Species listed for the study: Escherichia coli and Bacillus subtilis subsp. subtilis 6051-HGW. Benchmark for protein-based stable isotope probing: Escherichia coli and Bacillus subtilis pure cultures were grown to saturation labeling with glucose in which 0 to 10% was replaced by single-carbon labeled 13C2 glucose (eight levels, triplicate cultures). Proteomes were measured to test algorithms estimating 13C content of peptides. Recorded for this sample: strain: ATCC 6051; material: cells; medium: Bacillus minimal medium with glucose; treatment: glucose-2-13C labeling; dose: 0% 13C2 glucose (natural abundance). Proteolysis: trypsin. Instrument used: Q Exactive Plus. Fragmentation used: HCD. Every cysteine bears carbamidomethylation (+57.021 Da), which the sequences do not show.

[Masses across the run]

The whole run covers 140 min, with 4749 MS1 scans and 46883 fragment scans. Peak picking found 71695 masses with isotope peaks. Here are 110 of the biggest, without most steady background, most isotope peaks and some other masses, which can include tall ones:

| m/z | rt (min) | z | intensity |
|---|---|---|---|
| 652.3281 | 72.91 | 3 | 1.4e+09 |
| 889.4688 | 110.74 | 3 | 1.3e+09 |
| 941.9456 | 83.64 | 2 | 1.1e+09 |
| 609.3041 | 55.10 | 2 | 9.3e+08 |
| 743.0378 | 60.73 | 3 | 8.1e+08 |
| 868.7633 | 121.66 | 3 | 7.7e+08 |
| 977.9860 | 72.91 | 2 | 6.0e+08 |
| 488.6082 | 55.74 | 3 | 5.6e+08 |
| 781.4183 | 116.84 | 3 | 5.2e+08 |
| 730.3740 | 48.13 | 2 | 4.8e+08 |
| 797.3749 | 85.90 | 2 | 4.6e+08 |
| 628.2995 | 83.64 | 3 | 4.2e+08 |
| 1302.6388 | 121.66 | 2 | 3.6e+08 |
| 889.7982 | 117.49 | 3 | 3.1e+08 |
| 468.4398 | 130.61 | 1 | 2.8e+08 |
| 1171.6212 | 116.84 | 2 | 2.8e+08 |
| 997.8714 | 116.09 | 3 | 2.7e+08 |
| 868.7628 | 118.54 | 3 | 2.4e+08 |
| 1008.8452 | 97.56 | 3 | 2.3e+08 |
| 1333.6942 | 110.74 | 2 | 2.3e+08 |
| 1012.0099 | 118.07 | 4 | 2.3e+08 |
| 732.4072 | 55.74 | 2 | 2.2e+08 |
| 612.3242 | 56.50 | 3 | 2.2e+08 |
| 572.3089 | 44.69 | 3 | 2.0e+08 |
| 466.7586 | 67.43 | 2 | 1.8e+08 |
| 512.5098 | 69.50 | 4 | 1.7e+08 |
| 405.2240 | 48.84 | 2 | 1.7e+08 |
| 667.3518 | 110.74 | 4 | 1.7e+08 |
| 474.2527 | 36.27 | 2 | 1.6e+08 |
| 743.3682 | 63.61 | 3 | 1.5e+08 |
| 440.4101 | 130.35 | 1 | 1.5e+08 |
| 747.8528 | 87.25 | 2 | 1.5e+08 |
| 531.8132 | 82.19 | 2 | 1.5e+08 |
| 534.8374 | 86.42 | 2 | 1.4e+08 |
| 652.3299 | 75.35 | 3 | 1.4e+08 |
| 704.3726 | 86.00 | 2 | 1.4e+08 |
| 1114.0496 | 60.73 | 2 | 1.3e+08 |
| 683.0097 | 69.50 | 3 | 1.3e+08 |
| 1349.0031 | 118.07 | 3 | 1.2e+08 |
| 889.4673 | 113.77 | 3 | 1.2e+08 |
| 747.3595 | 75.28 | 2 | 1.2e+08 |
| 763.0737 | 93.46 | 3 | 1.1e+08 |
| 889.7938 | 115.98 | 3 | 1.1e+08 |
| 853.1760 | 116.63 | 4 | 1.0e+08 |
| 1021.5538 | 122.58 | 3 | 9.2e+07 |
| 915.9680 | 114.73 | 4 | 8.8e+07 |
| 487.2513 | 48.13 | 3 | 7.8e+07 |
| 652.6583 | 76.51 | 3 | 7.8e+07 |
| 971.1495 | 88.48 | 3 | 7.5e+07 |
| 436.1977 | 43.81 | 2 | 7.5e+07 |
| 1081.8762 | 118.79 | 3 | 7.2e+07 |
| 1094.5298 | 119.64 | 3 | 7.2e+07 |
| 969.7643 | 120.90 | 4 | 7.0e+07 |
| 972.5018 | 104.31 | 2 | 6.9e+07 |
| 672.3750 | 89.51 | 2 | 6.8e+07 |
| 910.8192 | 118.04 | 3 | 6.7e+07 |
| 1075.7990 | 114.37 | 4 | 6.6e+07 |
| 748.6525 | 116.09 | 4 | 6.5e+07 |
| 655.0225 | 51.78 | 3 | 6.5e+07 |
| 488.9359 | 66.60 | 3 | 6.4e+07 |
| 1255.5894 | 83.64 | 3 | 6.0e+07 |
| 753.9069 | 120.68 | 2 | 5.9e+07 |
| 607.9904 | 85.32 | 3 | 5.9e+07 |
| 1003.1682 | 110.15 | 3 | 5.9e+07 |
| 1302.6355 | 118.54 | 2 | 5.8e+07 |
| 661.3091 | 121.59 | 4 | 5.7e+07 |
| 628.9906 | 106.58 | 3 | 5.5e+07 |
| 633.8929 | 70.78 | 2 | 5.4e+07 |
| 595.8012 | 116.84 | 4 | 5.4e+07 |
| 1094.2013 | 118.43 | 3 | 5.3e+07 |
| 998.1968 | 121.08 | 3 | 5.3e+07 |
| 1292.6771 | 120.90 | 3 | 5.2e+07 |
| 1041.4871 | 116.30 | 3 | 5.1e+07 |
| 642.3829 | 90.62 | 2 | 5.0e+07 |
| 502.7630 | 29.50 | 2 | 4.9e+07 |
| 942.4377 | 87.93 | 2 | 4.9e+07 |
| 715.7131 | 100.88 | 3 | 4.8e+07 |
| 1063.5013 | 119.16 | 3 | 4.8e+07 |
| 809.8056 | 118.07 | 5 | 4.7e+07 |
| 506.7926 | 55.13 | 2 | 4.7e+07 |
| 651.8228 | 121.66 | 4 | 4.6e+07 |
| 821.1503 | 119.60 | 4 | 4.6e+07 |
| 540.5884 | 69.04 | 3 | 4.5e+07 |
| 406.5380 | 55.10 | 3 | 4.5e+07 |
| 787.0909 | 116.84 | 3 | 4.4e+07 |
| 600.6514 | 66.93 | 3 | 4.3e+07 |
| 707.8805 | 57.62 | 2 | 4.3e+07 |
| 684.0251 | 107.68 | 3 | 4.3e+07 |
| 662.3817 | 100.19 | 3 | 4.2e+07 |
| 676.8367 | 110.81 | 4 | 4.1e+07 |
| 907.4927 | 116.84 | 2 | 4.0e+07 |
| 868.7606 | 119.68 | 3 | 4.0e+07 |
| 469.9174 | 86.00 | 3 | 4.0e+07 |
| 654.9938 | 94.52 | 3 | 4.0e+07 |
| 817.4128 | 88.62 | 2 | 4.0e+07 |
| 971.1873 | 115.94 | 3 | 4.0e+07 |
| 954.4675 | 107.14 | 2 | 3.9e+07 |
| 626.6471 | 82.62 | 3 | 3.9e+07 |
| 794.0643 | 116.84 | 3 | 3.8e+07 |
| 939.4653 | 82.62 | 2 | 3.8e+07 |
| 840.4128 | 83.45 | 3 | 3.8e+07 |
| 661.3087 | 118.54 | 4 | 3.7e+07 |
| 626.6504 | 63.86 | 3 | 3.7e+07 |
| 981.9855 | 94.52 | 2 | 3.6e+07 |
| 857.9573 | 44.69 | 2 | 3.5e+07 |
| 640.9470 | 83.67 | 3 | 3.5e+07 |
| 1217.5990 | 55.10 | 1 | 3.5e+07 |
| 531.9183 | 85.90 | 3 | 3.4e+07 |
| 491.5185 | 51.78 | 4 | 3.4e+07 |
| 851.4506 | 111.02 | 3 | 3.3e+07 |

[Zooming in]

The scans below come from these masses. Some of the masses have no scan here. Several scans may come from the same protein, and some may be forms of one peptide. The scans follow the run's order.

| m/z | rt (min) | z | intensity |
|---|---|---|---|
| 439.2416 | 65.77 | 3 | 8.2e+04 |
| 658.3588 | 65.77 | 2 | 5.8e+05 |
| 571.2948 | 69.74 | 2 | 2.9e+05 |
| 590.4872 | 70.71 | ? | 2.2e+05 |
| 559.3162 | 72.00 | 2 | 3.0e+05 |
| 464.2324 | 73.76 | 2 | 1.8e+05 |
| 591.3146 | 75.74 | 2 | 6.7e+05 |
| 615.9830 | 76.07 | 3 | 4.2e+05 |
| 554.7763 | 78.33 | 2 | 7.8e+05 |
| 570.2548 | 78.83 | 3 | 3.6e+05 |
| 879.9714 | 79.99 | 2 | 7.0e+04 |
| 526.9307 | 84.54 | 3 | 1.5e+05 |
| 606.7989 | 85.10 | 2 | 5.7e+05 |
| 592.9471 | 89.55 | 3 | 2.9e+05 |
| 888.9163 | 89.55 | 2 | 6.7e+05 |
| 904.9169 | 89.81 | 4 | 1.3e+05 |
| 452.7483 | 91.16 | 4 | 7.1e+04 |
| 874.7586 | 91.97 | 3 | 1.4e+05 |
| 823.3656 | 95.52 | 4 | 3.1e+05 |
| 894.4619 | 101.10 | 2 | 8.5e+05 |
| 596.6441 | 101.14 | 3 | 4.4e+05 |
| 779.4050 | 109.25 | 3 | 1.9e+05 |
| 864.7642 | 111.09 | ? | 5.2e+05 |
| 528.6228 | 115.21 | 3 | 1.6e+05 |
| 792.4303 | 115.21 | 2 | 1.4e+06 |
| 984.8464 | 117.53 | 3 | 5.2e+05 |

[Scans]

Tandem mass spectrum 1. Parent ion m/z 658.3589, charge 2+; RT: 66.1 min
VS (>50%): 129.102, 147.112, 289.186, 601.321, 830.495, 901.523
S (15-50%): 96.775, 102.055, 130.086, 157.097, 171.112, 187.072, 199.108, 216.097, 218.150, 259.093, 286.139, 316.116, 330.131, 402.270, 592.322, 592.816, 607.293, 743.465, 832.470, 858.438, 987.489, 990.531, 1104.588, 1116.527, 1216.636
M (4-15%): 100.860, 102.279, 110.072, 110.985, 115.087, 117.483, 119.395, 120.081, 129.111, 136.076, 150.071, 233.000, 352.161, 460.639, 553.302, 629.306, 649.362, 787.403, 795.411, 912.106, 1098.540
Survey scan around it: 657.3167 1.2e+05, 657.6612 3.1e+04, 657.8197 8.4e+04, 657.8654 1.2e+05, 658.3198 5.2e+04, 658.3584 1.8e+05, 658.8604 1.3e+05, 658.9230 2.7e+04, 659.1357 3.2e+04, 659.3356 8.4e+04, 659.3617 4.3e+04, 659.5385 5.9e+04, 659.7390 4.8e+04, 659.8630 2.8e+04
Ion assignments:
* 147.112 = y1
* 218.150 = y2
* 289.186 = y3
* 402.270 = y4
* 743.465 = y7
* 830.495 = y8
* 1216.636 = y12
* 157.097 = b2
* 286.139 = b3
* 130.086 = y1-NH3
* 129.102 = a2
* 187.072 = internal GE
* 259.093 = internal EE
* 330.131 = internal EEA
* 102.055 = Imm-E
Potential peptides:
#1 VGEEASEVIIAAK, probability 0.99
Source protein: Histidine biosynthesis bifunctional protein HisIE (hisI, O34912)

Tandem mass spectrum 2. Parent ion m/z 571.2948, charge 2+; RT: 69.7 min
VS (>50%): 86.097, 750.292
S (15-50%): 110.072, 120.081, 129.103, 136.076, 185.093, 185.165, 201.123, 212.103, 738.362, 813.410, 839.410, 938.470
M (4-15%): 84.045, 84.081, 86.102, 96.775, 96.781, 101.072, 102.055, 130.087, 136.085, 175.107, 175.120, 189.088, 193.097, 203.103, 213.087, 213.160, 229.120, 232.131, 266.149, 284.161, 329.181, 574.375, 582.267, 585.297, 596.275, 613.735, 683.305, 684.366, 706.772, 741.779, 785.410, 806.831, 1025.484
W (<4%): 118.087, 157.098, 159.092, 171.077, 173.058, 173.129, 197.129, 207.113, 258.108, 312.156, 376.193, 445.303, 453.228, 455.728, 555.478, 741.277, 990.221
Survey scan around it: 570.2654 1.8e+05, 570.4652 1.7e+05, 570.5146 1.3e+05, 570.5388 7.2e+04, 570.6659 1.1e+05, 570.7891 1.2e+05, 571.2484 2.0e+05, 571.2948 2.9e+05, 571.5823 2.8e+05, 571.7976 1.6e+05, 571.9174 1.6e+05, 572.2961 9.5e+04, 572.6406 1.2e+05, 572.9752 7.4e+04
Ion assignments:
* 118.087 = y1
* 232.131 = y2
* 329.181 = y3
* 229.120 = b2
* 684.366 = b6
* 813.410 = b7
* 455.728 = b8++
* 312.156 = y3-NH3
* 201.123 = a2
* 785.410 = a7
* 84.045 = Imm-E-H2O
* 86.097 = Imm-L/I
* 102.055 = Imm-E
Potential peptides:
#1 DLLRGEEPNV, probability 0.98
Source protein: Methylglyoxal synthase (mgsA, P42980)

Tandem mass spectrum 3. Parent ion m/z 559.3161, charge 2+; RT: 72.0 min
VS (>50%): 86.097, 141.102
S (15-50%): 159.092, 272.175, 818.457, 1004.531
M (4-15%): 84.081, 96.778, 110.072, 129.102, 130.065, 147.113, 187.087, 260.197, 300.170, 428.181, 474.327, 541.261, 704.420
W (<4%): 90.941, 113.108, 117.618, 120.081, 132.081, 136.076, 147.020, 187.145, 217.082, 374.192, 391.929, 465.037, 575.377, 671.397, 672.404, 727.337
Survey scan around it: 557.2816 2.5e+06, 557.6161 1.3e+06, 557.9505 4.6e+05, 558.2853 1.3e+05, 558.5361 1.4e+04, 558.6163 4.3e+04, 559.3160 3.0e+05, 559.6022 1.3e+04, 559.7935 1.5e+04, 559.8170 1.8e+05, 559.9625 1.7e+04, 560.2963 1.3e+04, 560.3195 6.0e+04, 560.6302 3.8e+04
Ion assignments:
* 147.113 = y1
* 260.197 = y2
* 474.327 = y4
* 575.377 = y5
* 704.420 = y6
* 818.457 = y7
* 1004.531 = y8
* 300.170 = b2
* 129.102 = y1-H2O
* 727.337 = b6-H2O
* 272.175 = a2
* 84.081 = Imm-K-NH3
* 86.097 = Imm-L/I
* 159.092 = Imm-W
Potential peptides:
#1 IWNETTILK, probability 0.99
Source protein: Nucleoside triphosphate/diphosphate phosphatase (ygaC, Q796Z1)

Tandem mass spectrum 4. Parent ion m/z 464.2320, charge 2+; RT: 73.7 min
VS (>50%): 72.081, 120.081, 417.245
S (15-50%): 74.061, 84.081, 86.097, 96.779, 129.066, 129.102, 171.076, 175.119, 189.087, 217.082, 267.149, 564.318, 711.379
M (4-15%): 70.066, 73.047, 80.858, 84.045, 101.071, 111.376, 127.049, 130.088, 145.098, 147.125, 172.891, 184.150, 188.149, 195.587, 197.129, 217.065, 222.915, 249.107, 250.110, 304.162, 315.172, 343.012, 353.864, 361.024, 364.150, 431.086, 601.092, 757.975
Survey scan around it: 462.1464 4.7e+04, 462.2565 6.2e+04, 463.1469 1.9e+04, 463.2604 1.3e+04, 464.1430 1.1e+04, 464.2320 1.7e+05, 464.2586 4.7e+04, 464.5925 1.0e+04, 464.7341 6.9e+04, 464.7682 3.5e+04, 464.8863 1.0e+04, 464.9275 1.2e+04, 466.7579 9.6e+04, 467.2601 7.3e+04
Ion assignments:
* 175.119 = y1
* 304.162 = y2
* 417.245 = y3
* 564.318 = y4
* 711.379 = y5
* 217.082 = b2
* 364.150 = b3
* 74.061 = a1
* 189.087 = a2
* 84.045 = Imm-E-H2O
* 86.097 = Imm-L/I
* 120.081 = Imm-F
Potential peptides:
#1 TDFFLER, probability 0.99
Source protein: 4-deoxy-L-threo-5-hexosulose-uronate ketol-isomerase (kduI, P50843)

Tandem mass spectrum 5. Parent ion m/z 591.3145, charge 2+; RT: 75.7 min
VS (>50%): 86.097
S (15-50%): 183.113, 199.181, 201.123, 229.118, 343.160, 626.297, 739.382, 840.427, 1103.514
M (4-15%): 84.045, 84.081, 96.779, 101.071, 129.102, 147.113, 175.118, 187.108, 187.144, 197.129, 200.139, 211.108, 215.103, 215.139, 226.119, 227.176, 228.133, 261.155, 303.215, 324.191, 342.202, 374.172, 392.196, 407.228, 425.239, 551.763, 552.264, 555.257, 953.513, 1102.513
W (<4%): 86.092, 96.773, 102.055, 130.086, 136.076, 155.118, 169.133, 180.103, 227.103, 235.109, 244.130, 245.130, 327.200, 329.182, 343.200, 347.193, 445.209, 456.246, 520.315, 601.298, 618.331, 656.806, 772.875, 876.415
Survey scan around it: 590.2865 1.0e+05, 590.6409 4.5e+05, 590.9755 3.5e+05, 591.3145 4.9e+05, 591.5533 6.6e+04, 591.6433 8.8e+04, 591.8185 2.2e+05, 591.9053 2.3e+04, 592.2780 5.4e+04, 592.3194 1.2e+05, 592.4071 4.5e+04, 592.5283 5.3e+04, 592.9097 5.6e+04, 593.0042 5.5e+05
Ion assignments:
* 147.113 = y1
* 261.155 = y2
* 392.196 = y3
* 555.257 = y4
* 626.297 = y5
* 739.382 = y6
* 840.427 = y7
* 953.513 = y8
* 229.118 = b2
* 342.202 = b3
* 129.102 = y1-H2O
* 130.086 = y1-NH3
* 244.130 = y2-NH3
* 211.108 = b2-H2O
* 324.191 = b3-H2O
* 425.239 = b4-H2O
* 102.055 = a1
* 201.123 = a2
* 187.144 = internal LT-CO
* 197.129 = internal LT-H2O
* 215.139 = internal LT
* 235.109 = internal AY
* 84.045 = Imm-E-H2O
* 84.081 = Imm-K-NH3
* 86.097 = Imm-L/I
* 136.076 = Imm-Y
Potential peptides:
#1 EVLTLAYMNK, probability 0.99
Source protein: Histidine biosynthesis bifunctional protein HisIE (hisI, O34912)

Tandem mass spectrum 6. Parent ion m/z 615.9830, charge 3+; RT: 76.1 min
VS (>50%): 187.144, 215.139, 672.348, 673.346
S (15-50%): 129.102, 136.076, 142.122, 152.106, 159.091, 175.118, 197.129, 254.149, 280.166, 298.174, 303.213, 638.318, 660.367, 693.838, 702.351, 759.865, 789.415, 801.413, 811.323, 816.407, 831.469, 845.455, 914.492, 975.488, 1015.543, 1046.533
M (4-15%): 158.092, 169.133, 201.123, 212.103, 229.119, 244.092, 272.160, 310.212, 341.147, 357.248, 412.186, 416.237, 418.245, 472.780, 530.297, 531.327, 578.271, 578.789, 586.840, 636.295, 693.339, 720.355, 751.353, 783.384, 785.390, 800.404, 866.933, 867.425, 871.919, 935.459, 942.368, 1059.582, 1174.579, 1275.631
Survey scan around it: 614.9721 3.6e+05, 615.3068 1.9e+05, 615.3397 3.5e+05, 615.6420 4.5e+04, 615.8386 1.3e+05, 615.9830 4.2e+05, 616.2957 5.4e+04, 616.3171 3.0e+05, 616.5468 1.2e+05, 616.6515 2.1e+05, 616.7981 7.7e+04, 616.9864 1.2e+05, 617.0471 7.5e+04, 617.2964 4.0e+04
Ion assignments:
* 303.213 = y2
* 418.245 = y3
* 531.327 = y4
* 660.367 = y5
* 789.415 = y6
* 975.488 = y7
* 1046.533 = y8
* 1174.579 = y9
* 1275.631 = y10
* 638.318 = y10++
* 702.351 = y11++
* 759.865 = y12++
* 816.407 = y13++
* 866.933 = y14++
* 215.139 = b2
* 672.348 = b6
* 800.404 = b7
* 129.102 = y1-H2O
* 578.789 = y9-H2O++
* 693.339 = y11-H2O++
* 693.838 = y11-NH3++
* 751.353 = y12-NH3++
* 197.129 = b2-H2O
* 310.212 = b3-H2O
* 783.384 = b7-NH3
* 187.144 = a2
* 201.123 = internal ID-CO
* 229.119 = internal ID
* 244.092 = internal DQ
* 159.091 = Imm-W
Potential peptides:
#1 LTIDQTQAWEELDRK, probability 0.99
Source protein: Uncharacterized protein YviE (yviE, P96502)
Likely also present: SEVHNEDMYNAIDLATNKLER, 4+, precursor 616.30. Ions: y1 175.118, b7 811.323, y7 831.469, b8 942.368, y9 1059.582

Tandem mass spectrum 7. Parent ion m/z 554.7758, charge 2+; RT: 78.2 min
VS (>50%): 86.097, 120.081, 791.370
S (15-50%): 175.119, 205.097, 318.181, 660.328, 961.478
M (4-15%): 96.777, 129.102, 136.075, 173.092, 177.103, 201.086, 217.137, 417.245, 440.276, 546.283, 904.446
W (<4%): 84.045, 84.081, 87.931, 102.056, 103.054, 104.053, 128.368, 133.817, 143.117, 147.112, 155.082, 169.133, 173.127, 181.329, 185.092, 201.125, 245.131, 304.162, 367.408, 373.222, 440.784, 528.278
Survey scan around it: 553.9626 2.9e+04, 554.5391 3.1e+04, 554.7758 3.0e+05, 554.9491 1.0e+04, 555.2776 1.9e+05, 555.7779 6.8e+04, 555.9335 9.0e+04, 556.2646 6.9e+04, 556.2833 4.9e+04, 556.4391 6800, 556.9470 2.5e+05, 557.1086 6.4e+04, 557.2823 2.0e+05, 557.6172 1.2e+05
Ion assignments:
* 175.119 = y1
* 304.162 = y2
* 417.245 = y3
* 546.283 = y4
* 660.328 = y5
* 791.370 = y6
* 904.446 = y7
* 961.478 = y8
* 205.097 = b2
* 318.181 = b3
* 528.278 = y4-H2O
* 177.103 = a2
* 217.137 = internal IM-CO
* 245.131 = internal IM
* 84.045 = Imm-E-H2O
* 86.097 = Imm-L/I
* 102.056 = Imm-E
* 104.053 = Imm-M
* 120.081 = Imm-F
Potential peptides:
#1 FGIMNELER, probability 0.99
Source protein: Histidine biosynthesis bifunctional protein HisIE (hisI, O34912)

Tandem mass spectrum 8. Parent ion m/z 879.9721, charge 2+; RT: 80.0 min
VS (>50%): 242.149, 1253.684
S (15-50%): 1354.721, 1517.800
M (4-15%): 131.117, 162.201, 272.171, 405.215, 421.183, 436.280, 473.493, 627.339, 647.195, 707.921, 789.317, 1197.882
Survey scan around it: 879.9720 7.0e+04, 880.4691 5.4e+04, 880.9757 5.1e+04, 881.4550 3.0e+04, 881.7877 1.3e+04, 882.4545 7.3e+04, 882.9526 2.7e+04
Ion assignments:
* 272.171 = y2
* 1253.684 = y11
* 627.339 = y11++
* 1354.721 = y12
* 1517.800 = y13
* 242.149 = b2
* 405.215 = b3
Potential peptides:
#1 IQYTPSQLDVQITPR, probability 0.90
Source protein: Uncharacterized protein YviE (yviE, P96502)

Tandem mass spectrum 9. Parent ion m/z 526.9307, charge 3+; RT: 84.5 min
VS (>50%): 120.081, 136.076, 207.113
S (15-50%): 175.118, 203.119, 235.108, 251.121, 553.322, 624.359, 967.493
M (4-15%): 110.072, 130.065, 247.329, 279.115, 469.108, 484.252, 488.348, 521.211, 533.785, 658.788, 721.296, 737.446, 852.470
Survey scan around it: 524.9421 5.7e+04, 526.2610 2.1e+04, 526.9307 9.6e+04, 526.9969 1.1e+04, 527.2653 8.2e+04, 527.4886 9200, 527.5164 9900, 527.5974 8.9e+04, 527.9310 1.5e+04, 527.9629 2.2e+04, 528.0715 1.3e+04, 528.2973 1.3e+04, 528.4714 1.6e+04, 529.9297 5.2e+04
Ion assignments:
* 175.118 = y1
* 553.322 = y4
* 624.359 = y5
* 737.446 = y6
* 852.470 = y7
* 967.493 = y8
* 484.252 = y8++
* 533.785 = y9++
* 235.108 = b2
* 207.113 = a2
* 251.121 = internal FM-CO
* 279.115 = internal FM
* 110.072 = Imm-H
* 120.081 = Imm-F
* 136.076 = Imm-Y
Potential peptides:
#1 AYFMVDDLAHLQR, probability 0.99
Source protein: Protein DegV (degV, P32436)

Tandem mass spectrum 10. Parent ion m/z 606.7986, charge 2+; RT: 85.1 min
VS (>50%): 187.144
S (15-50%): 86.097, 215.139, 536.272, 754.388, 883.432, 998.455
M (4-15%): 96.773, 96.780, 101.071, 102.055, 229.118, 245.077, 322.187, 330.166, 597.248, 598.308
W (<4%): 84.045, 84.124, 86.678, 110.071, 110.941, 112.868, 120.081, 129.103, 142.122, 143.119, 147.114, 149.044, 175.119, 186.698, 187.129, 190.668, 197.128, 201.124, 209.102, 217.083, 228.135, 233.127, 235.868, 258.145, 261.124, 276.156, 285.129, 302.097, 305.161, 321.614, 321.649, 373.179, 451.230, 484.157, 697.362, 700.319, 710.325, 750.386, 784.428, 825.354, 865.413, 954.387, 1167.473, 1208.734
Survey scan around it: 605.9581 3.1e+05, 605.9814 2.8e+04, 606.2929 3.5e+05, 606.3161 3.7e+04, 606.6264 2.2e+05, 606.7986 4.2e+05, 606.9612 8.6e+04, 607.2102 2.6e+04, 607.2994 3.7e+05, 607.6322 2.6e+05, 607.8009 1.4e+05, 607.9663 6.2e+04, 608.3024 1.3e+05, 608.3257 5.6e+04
Ion assignments:
* 175.119 = y1
* 322.187 = y2
* 451.230 = y3
* 697.362 = y5
* 754.388 = y6
* 883.432 = y7
* 998.455 = y8
* 215.139 = b2
* 330.166 = b3
* 305.161 = y2-NH3
* 865.413 = y7-H2O
* 197.128 = b2-H2O
* 187.144 = a2
* 201.124 = internal LD-CO
* 217.083 = internal DE-CO
* 229.118 = internal LD
* 245.077 = internal DE
* 302.097 = internal DEG
* 84.045 = Imm-E-H2O
* 86.097 = Imm-L/I
* 102.055 = Imm-E
* 120.081 = Imm-F
Potential peptides:
#1 TLDEGVFEFR, probability 0.99
Source protein: Methylglyoxal synthase (mgsA, P42980)
Likely also present: HACDILDELNVPYEK, 3+, precursor 605.96. Ions: y1 147.114, b2 209.102, y2 276.156, b4 484.157, y4 536.272, b5 597.248, b6 710.325, b7 825.354

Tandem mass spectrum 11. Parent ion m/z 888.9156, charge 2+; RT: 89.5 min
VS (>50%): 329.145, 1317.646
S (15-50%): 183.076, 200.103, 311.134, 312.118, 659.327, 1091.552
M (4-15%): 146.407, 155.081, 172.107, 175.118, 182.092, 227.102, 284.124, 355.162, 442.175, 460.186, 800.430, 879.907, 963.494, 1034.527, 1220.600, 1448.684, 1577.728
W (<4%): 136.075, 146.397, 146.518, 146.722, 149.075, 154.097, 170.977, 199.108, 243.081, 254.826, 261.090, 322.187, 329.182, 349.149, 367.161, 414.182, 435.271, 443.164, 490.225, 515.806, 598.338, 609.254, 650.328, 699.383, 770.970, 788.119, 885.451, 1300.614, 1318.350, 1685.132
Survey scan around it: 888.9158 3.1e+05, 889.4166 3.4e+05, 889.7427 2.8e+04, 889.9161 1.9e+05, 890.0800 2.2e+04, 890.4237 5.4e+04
Ion assignments:
* 175.118 = y1
* 322.187 = y2
* 435.271 = y3
* 598.338 = y4
* 699.383 = y5
* 800.430 = y6
* 963.494 = y7
* 1034.527 = y8
* 1091.552 = y9
* 1220.600 = y10
* 1317.646 = y11
* 659.327 = y11++
* 1448.684 = y12
* 1577.728 = y13
* 200.103 = b2
* 329.145 = b3
* 460.186 = b4
* 1300.614 = y11-NH3
* 650.328 = y11-H2O++
* 182.092 = b2-H2O
* 183.076 = b2-NH3
* 311.134 = b3-H2O
* 312.118 = b3-NH3
* 442.175 = b4-H2O
* 443.164 = b4-NH3
* 172.107 = a2
* 879.907 = precursor-H2O++
* 199.108 = internal PE-CO
* 227.102 = internal PE
* 243.081 = internal EM-H2O
* 261.090 = internal EM
* 284.124 = internal PEG
* 355.162 = internal PEGA
* 136.075 = Imm-Y
Potential peptides:
#1 QAEMPEGAYTTYLFR, probability 0.99
Source protein: Histidine biosynthesis bifunctional protein HisIE (hisI, O34912)

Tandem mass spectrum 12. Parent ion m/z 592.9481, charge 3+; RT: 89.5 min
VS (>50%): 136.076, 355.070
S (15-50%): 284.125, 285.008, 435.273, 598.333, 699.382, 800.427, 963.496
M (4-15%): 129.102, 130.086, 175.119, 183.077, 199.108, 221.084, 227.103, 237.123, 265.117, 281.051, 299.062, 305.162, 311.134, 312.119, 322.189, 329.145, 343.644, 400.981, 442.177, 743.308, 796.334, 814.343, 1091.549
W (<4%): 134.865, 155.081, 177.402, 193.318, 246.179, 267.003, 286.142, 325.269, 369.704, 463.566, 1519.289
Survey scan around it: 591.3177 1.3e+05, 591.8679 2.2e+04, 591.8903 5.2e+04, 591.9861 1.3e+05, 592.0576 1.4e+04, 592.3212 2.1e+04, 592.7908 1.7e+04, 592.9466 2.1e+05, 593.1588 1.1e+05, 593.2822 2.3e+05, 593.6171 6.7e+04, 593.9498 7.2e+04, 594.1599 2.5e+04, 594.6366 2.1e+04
The same neutral mass as scan 11, in a different charge state and at about the same time. Recurring here: scan 11's y1, y2, y3, y4, y5, y6, y7 and y9.
Ion assignments:
* 175.119 = y1
* 322.189 = y2
* 435.273 = y3
* 598.333 = y4
* 699.382 = y5
* 800.427 = y6
* 963.496 = y7
* 1091.549 = y9
* 329.145 = b3
* 743.308 = b7
* 814.343 = b8
* 305.162 = y2-NH3
* 183.077 = b2-NH3
* 311.134 = b3-H2O
* 312.119 = b3-NH3
* 442.177 = b4-H2O
* 796.334 = b8-H2O
* 199.108 = internal PE-CO
* 227.103 = internal PE
* 237.123 = internal YT-CO
* 265.117 = internal YT
* 284.125 = internal PEG
* 136.076 = Imm-Y
Potential peptides:
#1 QAEMPEGAYTTYLFR, probability 0.99
Source protein: Histidine biosynthesis bifunctional protein HisIE (hisI, O34912)

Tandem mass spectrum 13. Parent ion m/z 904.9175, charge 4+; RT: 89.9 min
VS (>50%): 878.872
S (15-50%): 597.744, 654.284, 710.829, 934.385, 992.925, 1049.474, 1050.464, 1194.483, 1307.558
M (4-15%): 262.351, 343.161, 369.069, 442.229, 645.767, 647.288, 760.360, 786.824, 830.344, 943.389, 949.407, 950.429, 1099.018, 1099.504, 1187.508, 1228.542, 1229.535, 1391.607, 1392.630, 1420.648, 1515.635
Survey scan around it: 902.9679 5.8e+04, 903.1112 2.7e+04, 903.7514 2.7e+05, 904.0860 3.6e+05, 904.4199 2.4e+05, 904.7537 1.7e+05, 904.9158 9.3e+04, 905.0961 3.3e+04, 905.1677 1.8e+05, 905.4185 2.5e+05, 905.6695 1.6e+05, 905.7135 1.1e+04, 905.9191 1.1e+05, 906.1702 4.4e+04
Ion assignments:
* 949.407 = y8
* 1050.464 = y9
* 1187.508 = y10
* 1515.635 = y13
* 786.824 = y14++
* 830.344 = y15++
* 878.872 = y16++
* 943.389 = y17++
* 992.925 = y18++
* 1049.474 = y19++
* 1099.018 = y20++
* 1194.483 = b10
* 597.744 = b10++
* 1307.558 = b11
* 654.284 = b11++
* 1420.648 = b12
* 710.829 = b12++
* 760.360 = b13++
* 934.385 = y17-H2O++
* 645.767 = b11-NH3++
Potential peptides:
#1 GIRYDCDQDALLVLVEPSGPACHTGSYSCFTK, probability 0.45
#2 GIRYDCDQDALIVLVEPSGPACHTGSYSCFTK, probability 0.45
I/L variants: identical fragment masses.
Source protein: Histidine biosynthesis bifunctional protein HisIE (hisI, O34912)

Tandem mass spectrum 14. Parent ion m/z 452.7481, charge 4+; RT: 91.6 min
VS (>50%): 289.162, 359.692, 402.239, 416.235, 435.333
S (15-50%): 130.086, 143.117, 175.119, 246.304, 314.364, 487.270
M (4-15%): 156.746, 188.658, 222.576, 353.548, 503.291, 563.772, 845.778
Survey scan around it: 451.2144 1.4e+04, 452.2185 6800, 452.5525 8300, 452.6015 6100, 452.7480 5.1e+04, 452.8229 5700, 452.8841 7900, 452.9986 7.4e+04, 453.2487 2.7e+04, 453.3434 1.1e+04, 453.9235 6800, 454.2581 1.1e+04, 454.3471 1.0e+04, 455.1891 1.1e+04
Ion assignments: no assignments
Potential peptides: unknown

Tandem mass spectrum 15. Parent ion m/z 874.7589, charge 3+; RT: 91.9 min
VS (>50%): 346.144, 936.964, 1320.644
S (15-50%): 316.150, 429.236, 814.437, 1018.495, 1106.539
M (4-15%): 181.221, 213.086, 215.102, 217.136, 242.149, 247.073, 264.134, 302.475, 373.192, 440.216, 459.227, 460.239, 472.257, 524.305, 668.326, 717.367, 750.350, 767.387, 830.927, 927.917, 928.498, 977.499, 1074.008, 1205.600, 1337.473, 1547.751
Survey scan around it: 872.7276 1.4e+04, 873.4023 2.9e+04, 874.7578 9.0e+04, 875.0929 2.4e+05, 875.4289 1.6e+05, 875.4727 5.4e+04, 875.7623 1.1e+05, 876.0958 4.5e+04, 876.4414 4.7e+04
Ion assignments:
* 460.239 = y4
* 717.367 = y6
* 814.437 = y7
* 977.499 = y8
* 1106.539 = y9
* 1205.600 = y10
* 1320.644 = y11
* 1547.751 = y13
* 830.927 = y14++
* 936.964 = y16++
* 1018.495 = y17++
* 215.102 = b2
* 346.144 = b3
* 459.227 = b4
* 750.350 = b6
* 1074.008 = y18-NH3++
* 213.086 = internal PD
* 242.149 = internal LQ
* 247.073 = internal DM
* 373.192 = internal MLQ
* 440.216 = internal PDLN
* 668.326 = internal PDLNID
Potential peptides:
#1 VDMLQYPDLNIDVEYPKESPEK, probability 0.99
Source protein: Uncharacterized protein YviE (yviE, P96502)

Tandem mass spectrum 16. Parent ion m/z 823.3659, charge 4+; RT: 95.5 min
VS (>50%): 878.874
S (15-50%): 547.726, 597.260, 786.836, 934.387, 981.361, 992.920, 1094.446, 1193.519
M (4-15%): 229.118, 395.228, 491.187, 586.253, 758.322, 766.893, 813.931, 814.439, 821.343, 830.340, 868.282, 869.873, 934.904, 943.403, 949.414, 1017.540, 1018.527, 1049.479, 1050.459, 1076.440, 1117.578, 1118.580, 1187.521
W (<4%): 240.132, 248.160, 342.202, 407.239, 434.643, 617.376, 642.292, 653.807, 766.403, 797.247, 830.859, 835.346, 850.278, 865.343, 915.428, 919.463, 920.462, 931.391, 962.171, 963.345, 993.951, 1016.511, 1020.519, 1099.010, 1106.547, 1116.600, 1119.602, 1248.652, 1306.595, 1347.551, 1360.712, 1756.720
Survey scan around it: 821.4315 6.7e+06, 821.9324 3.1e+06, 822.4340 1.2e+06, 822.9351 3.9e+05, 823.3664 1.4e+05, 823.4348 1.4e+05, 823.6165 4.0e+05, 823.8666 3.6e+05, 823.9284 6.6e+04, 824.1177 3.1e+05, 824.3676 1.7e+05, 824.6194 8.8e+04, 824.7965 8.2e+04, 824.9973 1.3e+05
Ion assignments:
* 248.160 = y2
* 395.228 = y3
* 642.292 = y5
* 949.414 = y8
* 1050.459 = y9
* 1187.521 = y10
* 1347.551 = y11
* 758.322 = y13++
* 786.836 = y14++
* 830.340 = y15++
* 1756.720 = y16
* 878.874 = y16++
* 586.253 = y16+++
* 943.403 = y17++
* 992.920 = y18++
* 1049.479 = y19++
* 1099.010 = y20++
* 797.247 = b6
* 868.282 = b7
* 981.361 = b8
* 1094.446 = b9
* 1193.519 = b10
* 1306.595 = b11
* 931.391 = y8-H2O
* 821.343 = y15-H2O++
* 869.873 = y16-H2O++
* 934.387 = y17-H2O++
* 850.278 = b7-H2O
* 963.345 = b8-H2O
* 1076.440 = b9-H2O
* 229.118 = internal VE
* 342.202 = internal LVE
Potential peptides:
#1 YDCDQDALLVLVEPSGPACHTGSYSCFTK, probability 0.50
#2 YDCDQDALIVLVEPSGPACHTGSYSCFTK, probability 0.50
I/L variants: identical fragment masses.
Source protein: Histidine biosynthesis bifunctional protein HisIE (hisI, O34912)

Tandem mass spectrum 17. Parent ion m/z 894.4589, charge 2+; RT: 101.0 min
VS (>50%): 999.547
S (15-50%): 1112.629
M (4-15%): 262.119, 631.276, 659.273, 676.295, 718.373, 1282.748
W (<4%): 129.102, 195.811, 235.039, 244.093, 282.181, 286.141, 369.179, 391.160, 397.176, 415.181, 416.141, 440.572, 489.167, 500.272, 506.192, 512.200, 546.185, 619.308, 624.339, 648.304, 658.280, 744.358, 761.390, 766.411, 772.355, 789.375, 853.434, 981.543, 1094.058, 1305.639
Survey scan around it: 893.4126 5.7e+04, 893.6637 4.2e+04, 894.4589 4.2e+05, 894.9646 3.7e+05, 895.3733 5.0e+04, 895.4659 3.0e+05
Ion assignments:
* 619.308 = y6
* 718.373 = y7
* 999.547 = y10
* 500.272 = y10++
* 1112.629 = y11
* 1282.748 = y13
* 262.119 = b2
* 391.160 = b3
* 506.192 = b4
* 676.295 = b6
* 789.375 = b7
* 129.102 = y1-H2O
* 981.543 = y10-H2O
* 489.167 = b4-NH3
* 546.185 = b5-NH3
* 658.280 = b6-H2O
* 659.273 = b6-NH3
* 772.355 = b7-NH3
* 244.093 = internal NE
* 282.181 = internal IPA
* 286.141 = internal DGL
* 415.181 = internal EDGL
* 416.141 = internal NEDG
* 624.339 = internal PAIVQD
Potential peptides:
#1 FNEDGLIPAIVQDAASK, probability 0.90
Source protein: Histidine biosynthesis bifunctional protein HisIE (hisI, O34912)

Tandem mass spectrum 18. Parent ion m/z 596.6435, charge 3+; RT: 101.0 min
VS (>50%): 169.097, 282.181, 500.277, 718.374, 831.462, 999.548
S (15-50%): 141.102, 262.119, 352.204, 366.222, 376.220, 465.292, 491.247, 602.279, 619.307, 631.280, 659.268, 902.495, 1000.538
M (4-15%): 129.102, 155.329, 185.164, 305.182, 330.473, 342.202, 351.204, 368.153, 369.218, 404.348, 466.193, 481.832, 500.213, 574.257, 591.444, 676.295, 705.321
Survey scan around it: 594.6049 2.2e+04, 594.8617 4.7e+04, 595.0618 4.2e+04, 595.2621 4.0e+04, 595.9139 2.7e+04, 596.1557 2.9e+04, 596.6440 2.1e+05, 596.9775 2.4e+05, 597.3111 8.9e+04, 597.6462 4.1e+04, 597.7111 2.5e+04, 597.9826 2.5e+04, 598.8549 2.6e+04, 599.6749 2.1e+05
Same neutral mass as scan 17, in a different charge state and at about the same time. Shared peaks include scan 17's b2, b6, y6, y7, y10 and y10++.
Ion assignments:
* 305.182 = y3
* 376.220 = y4
* 491.247 = y5
* 619.307 = y6
* 718.374 = y7
* 831.462 = y8
* 902.495 = y9
* 999.548 = y10
* 500.277 = y10++
* 262.119 = b2
* 676.295 = b6
* 129.102 = y1-H2O
* 602.279 = y6-NH3
* 659.268 = b6-NH3
* 141.102 = internal PA-CO
* 169.097 = internal PA
* 282.181 = internal IPA
Potential peptides:
#1 FNEDGLIPAIVQDAASK, probability 0.99
Source protein: Histidine biosynthesis bifunctional protein HisIE (hisI, O34912)

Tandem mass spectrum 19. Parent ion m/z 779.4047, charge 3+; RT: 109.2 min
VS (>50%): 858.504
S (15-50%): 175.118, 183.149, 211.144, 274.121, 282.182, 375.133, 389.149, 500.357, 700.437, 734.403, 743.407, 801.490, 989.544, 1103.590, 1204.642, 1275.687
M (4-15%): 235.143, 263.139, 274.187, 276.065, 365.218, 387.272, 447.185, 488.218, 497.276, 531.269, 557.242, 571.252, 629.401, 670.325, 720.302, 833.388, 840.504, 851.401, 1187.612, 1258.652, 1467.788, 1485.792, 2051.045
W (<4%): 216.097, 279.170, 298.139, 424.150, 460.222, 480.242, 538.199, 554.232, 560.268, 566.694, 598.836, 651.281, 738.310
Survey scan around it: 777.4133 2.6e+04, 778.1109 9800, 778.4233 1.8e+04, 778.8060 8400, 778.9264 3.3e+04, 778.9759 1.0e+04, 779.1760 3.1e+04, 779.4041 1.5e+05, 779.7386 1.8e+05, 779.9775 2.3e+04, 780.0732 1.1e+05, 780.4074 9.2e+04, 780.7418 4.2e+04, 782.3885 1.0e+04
Ion assignments:
* 175.118 = y1
* 274.187 = y2
* 387.272 = y3
* 500.357 = y4
* 629.401 = y5
* 700.437 = y6
* 801.490 = y7
* 858.504 = y8
* 989.544 = y9
* 1103.590 = y10
* 1204.642 = y11
* 1275.687 = y12
* 1485.792 = y14
* 743.407 = y14++
* 274.121 = b2
* 389.149 = b3
* 488.218 = b4
* 651.281 = b5
* 738.310 = b6
* 851.401 = b7
* 840.504 = y8-H2O
* 1187.612 = y11-NH3
* 1258.652 = y12-NH3
* 1467.788 = y14-H2O
* 734.403 = y14-H2O++
* 720.302 = b6-H2O
* 833.388 = b7-H2O
* 460.222 = a4
* 183.149 = internal IP-CO
* 211.144 = internal IP
* 216.097 = internal TN
* 235.143 = internal VY-CO
* 263.139 = internal VY
* 276.065 = internal CD
* 282.182 = internal PLA
* 375.133 = internal CDV
* 538.199 = internal CDVY
Potential peptides:
#1 LCDVYSIPLATNMGTAEILVR, probability 0.99
Source protein: Methylglyoxal synthase (mgsA, P42980)

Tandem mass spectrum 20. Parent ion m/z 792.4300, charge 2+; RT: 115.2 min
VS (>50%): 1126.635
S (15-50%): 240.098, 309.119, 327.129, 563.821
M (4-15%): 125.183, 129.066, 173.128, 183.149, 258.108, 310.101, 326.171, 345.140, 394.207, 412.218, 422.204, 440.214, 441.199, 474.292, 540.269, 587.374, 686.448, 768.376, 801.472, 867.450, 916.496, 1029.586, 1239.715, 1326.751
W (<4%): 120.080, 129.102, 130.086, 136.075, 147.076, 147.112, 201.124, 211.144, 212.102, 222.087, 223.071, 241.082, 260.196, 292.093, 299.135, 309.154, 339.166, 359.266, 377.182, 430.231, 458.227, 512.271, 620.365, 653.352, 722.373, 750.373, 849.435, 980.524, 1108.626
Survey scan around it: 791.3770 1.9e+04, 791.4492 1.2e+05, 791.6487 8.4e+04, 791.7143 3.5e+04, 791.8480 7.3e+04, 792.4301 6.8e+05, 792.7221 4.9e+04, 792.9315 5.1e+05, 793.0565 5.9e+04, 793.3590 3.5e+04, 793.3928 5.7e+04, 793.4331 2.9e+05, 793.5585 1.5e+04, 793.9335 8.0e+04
Ion assignments:
* 147.112 = y1
* 260.196 = y2
* 359.266 = y3
* 474.292 = y4
* 587.374 = y5
* 686.448 = y6
* 801.472 = y7
* 916.496 = y8
* 1029.586 = y9
* 1126.635 = y10
* 563.821 = y10++
* 1239.715 = y11
* 620.365 = y11++
* 1326.751 = y12
* 258.108 = b2
* 345.140 = b3
* 458.227 = b4
* 129.102 = y1-H2O
* 130.086 = y1-NH3
* 1108.626 = y10-H2O
* 240.098 = b2-H2O
* 241.082 = b2-NH3
* 327.129 = b3-H2O
* 440.214 = b4-H2O
* 441.199 = b4-NH3
* 430.231 = a4
* 173.128 = internal SL-CO
* 183.149 = internal LP-CO
* 201.124 = internal SL
* 211.144 = internal LP
* 326.171 = internal PLD
* 540.269 = internal PLDDV
* 653.352 = internal PLDDVL
Potential peptides:
#1 EQSLPLDDVLDVLK, probability 0.99
Source protein: Histidine biosynthesis bifunctional protein HisIE (hisI, O34912)

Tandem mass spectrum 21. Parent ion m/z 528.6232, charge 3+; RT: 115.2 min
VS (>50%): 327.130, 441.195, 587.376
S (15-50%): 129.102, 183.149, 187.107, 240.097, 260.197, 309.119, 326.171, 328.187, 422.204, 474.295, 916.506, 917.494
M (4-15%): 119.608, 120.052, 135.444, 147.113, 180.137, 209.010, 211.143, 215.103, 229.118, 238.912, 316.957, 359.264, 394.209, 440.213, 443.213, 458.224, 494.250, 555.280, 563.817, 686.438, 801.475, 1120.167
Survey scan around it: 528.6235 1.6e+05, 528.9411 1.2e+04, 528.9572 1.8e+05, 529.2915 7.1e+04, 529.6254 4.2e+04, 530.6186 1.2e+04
The same neutral mass as scan 20, in a different charge state and at about the same time. Recurring here: that scan's y2, y3, y4, y5, y6, y7, y8 and y10++.
Ion assignments:
* 147.113 = y1
* 260.197 = y2
* 359.264 = y3
* 180.137 = y3++
* 474.295 = y4
* 587.376 = y5
* 686.438 = y6
* 801.475 = y7
* 916.506 = y8
* 563.817 = y10++
* 458.224 = b4
* 555.280 = b5
* 129.102 = y1-H2O
* 240.097 = b2-H2O
* 327.130 = b3-H2O
* 440.213 = b4-H2O
* 441.195 = b4-NH3
* 183.149 = internal LP-CO
* 187.107 = internal DV-CO
* 211.143 = internal LP
* 215.103 = internal DV
* 229.118 = internal LD
* 326.171 = internal PLD
* 328.187 = internal DVL
* 443.213 = internal LDDV
Potential peptides:
#1 EQSLPLDDVLDVLK, probability 0.99
Source protein: Histidine biosynthesis bifunctional protein HisIE (hisI, O34912)

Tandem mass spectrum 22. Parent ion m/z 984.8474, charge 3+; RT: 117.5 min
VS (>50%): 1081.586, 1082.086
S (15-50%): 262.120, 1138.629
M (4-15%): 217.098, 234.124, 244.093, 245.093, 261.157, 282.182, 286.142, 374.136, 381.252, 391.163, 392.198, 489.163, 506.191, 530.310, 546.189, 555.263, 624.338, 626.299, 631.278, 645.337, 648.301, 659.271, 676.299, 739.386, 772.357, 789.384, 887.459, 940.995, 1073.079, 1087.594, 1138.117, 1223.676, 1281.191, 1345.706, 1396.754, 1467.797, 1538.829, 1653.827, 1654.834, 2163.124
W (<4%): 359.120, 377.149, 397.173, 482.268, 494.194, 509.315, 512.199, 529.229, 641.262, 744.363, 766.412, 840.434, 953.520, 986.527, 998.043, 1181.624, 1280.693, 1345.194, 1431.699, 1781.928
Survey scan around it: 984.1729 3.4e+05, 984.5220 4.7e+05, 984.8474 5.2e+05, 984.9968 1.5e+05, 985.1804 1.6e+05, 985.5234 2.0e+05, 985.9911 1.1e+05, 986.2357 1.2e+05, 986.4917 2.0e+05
Ion assignments:
* 261.157 = y2
* 392.198 = y3
* 555.263 = y4
* 626.299 = y5
* 739.386 = y6
* 840.434 = y7
* 953.520 = y8
* 1181.624 = y10
* 1396.754 = y12
* 1467.797 = y13
* 1538.829 = y14
* 1781.928 = y16
* 940.995 = y17++
* 1081.586 = y20++
* 1138.117 = y21++
* 1280.693 = y24++
* 262.120 = b2
* 391.163 = b3
* 506.191 = b4
* 676.299 = b6
* 789.384 = b7
* 1345.706 = b25++
* 1073.079 = y20-NH3++
* 245.093 = b2-NH3
* 374.136 = b3-NH3
* 489.163 = b4-NH3
* 546.189 = b5-NH3
* 659.271 = b6-NH3
* 772.357 = b7-NH3
* 234.124 = a2
* 648.301 = a6
* 244.093 = internal NE
* 282.182 = internal IPA
* 286.142 = internal DGL
* 359.120 = internal NED
* 381.252 = internal GLIP
* 624.338 = internal PAIVQD
* 1082.086 = y20++ 13C
* 1281.191 = y24++ 13C
Potential peptides:
#1 FNEDGLIPAIVQDAASKEVLTLAYMNK selected as M+2, probability 0.98
Source protein: Histidine biosynthesis bifunctional protein HisIE (hisI, O34912)

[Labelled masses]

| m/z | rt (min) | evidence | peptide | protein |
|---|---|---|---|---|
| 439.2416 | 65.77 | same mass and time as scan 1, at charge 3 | VGEEASEVIIAAK | hisI |
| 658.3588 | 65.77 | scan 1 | VGEEASEVIIAAK | hisI |
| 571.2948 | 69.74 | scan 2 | DLLRGEEPNV | mgsA |
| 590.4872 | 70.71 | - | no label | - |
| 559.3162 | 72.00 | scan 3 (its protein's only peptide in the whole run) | IWNETTILK | ygaC (rests on one peptide) |
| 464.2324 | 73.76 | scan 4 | TDFFLER | kduI |
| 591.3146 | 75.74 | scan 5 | EVLTLAYMNK | hisI |
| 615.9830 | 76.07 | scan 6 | LTIDQTQAWEELDRK | yviE |
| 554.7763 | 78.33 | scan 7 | FGIMNELER | hisI |
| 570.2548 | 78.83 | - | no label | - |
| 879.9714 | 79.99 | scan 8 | IQYTPSQLDVQITPR | yviE |
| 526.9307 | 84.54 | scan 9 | AYFMVDDLAHLQR | degV |
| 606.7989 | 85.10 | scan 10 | TLDEGVFEFR | mgsA |
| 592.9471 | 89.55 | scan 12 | QAEMPEGAYTTYLFR | hisI |
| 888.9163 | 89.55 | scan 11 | QAEMPEGAYTTYLFR | hisI |
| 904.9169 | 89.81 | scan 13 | GIRYDCDQDALLVLVEPSGPACHTGSYSCFTK (I or L uncertain) | hisI |
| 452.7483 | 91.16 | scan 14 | no label | - |
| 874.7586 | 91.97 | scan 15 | VDMLQYPDLNIDVEYPKESPEK | yviE |
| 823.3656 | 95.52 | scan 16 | YDCDQDALLVLVEPSGPACHTGSYSCFTK (I or L uncertain) | hisI |
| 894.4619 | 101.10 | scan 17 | FNEDGLIPAIVQDAASK | hisI |
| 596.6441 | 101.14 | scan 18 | FNEDGLIPAIVQDAASK | hisI |
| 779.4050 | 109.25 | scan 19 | LCDVYSIPLATNMGTAEILVR | mgsA |
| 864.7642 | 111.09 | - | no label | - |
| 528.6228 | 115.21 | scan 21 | EQSLPLDDVLDVLK | hisI |
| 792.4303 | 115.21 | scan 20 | EQSLPLDDVLDVLK | hisI |
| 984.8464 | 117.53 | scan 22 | FNEDGLIPAIVQDAASKEVLTLAYMNK selected as M+2 | hisI |

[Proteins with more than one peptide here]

- Scans 1, 5, 7, 11, 12, 13, 16, 17, 18, 20, 21 and 22: 9 peptides of Histidine biosynthesis bifunctional protein HisIE (hisI, O34912). These scans cover residues 9-35, 72-103, 114-122, 128-142, 152-164 and 188-201 of its 209 residues.
- Scans 2, 10 and 19: 3 peptides of Methylglyoxal synthase (mgsA, P42980). These scans cover residues 97-137 of its 137 residues.
- Scans 6, 8 and 15: 3 peptides of Uncharacterized protein YviE (yviE, P96502). These scans cover residues 51-65, 134-148 and 170-191 of its 191 residues.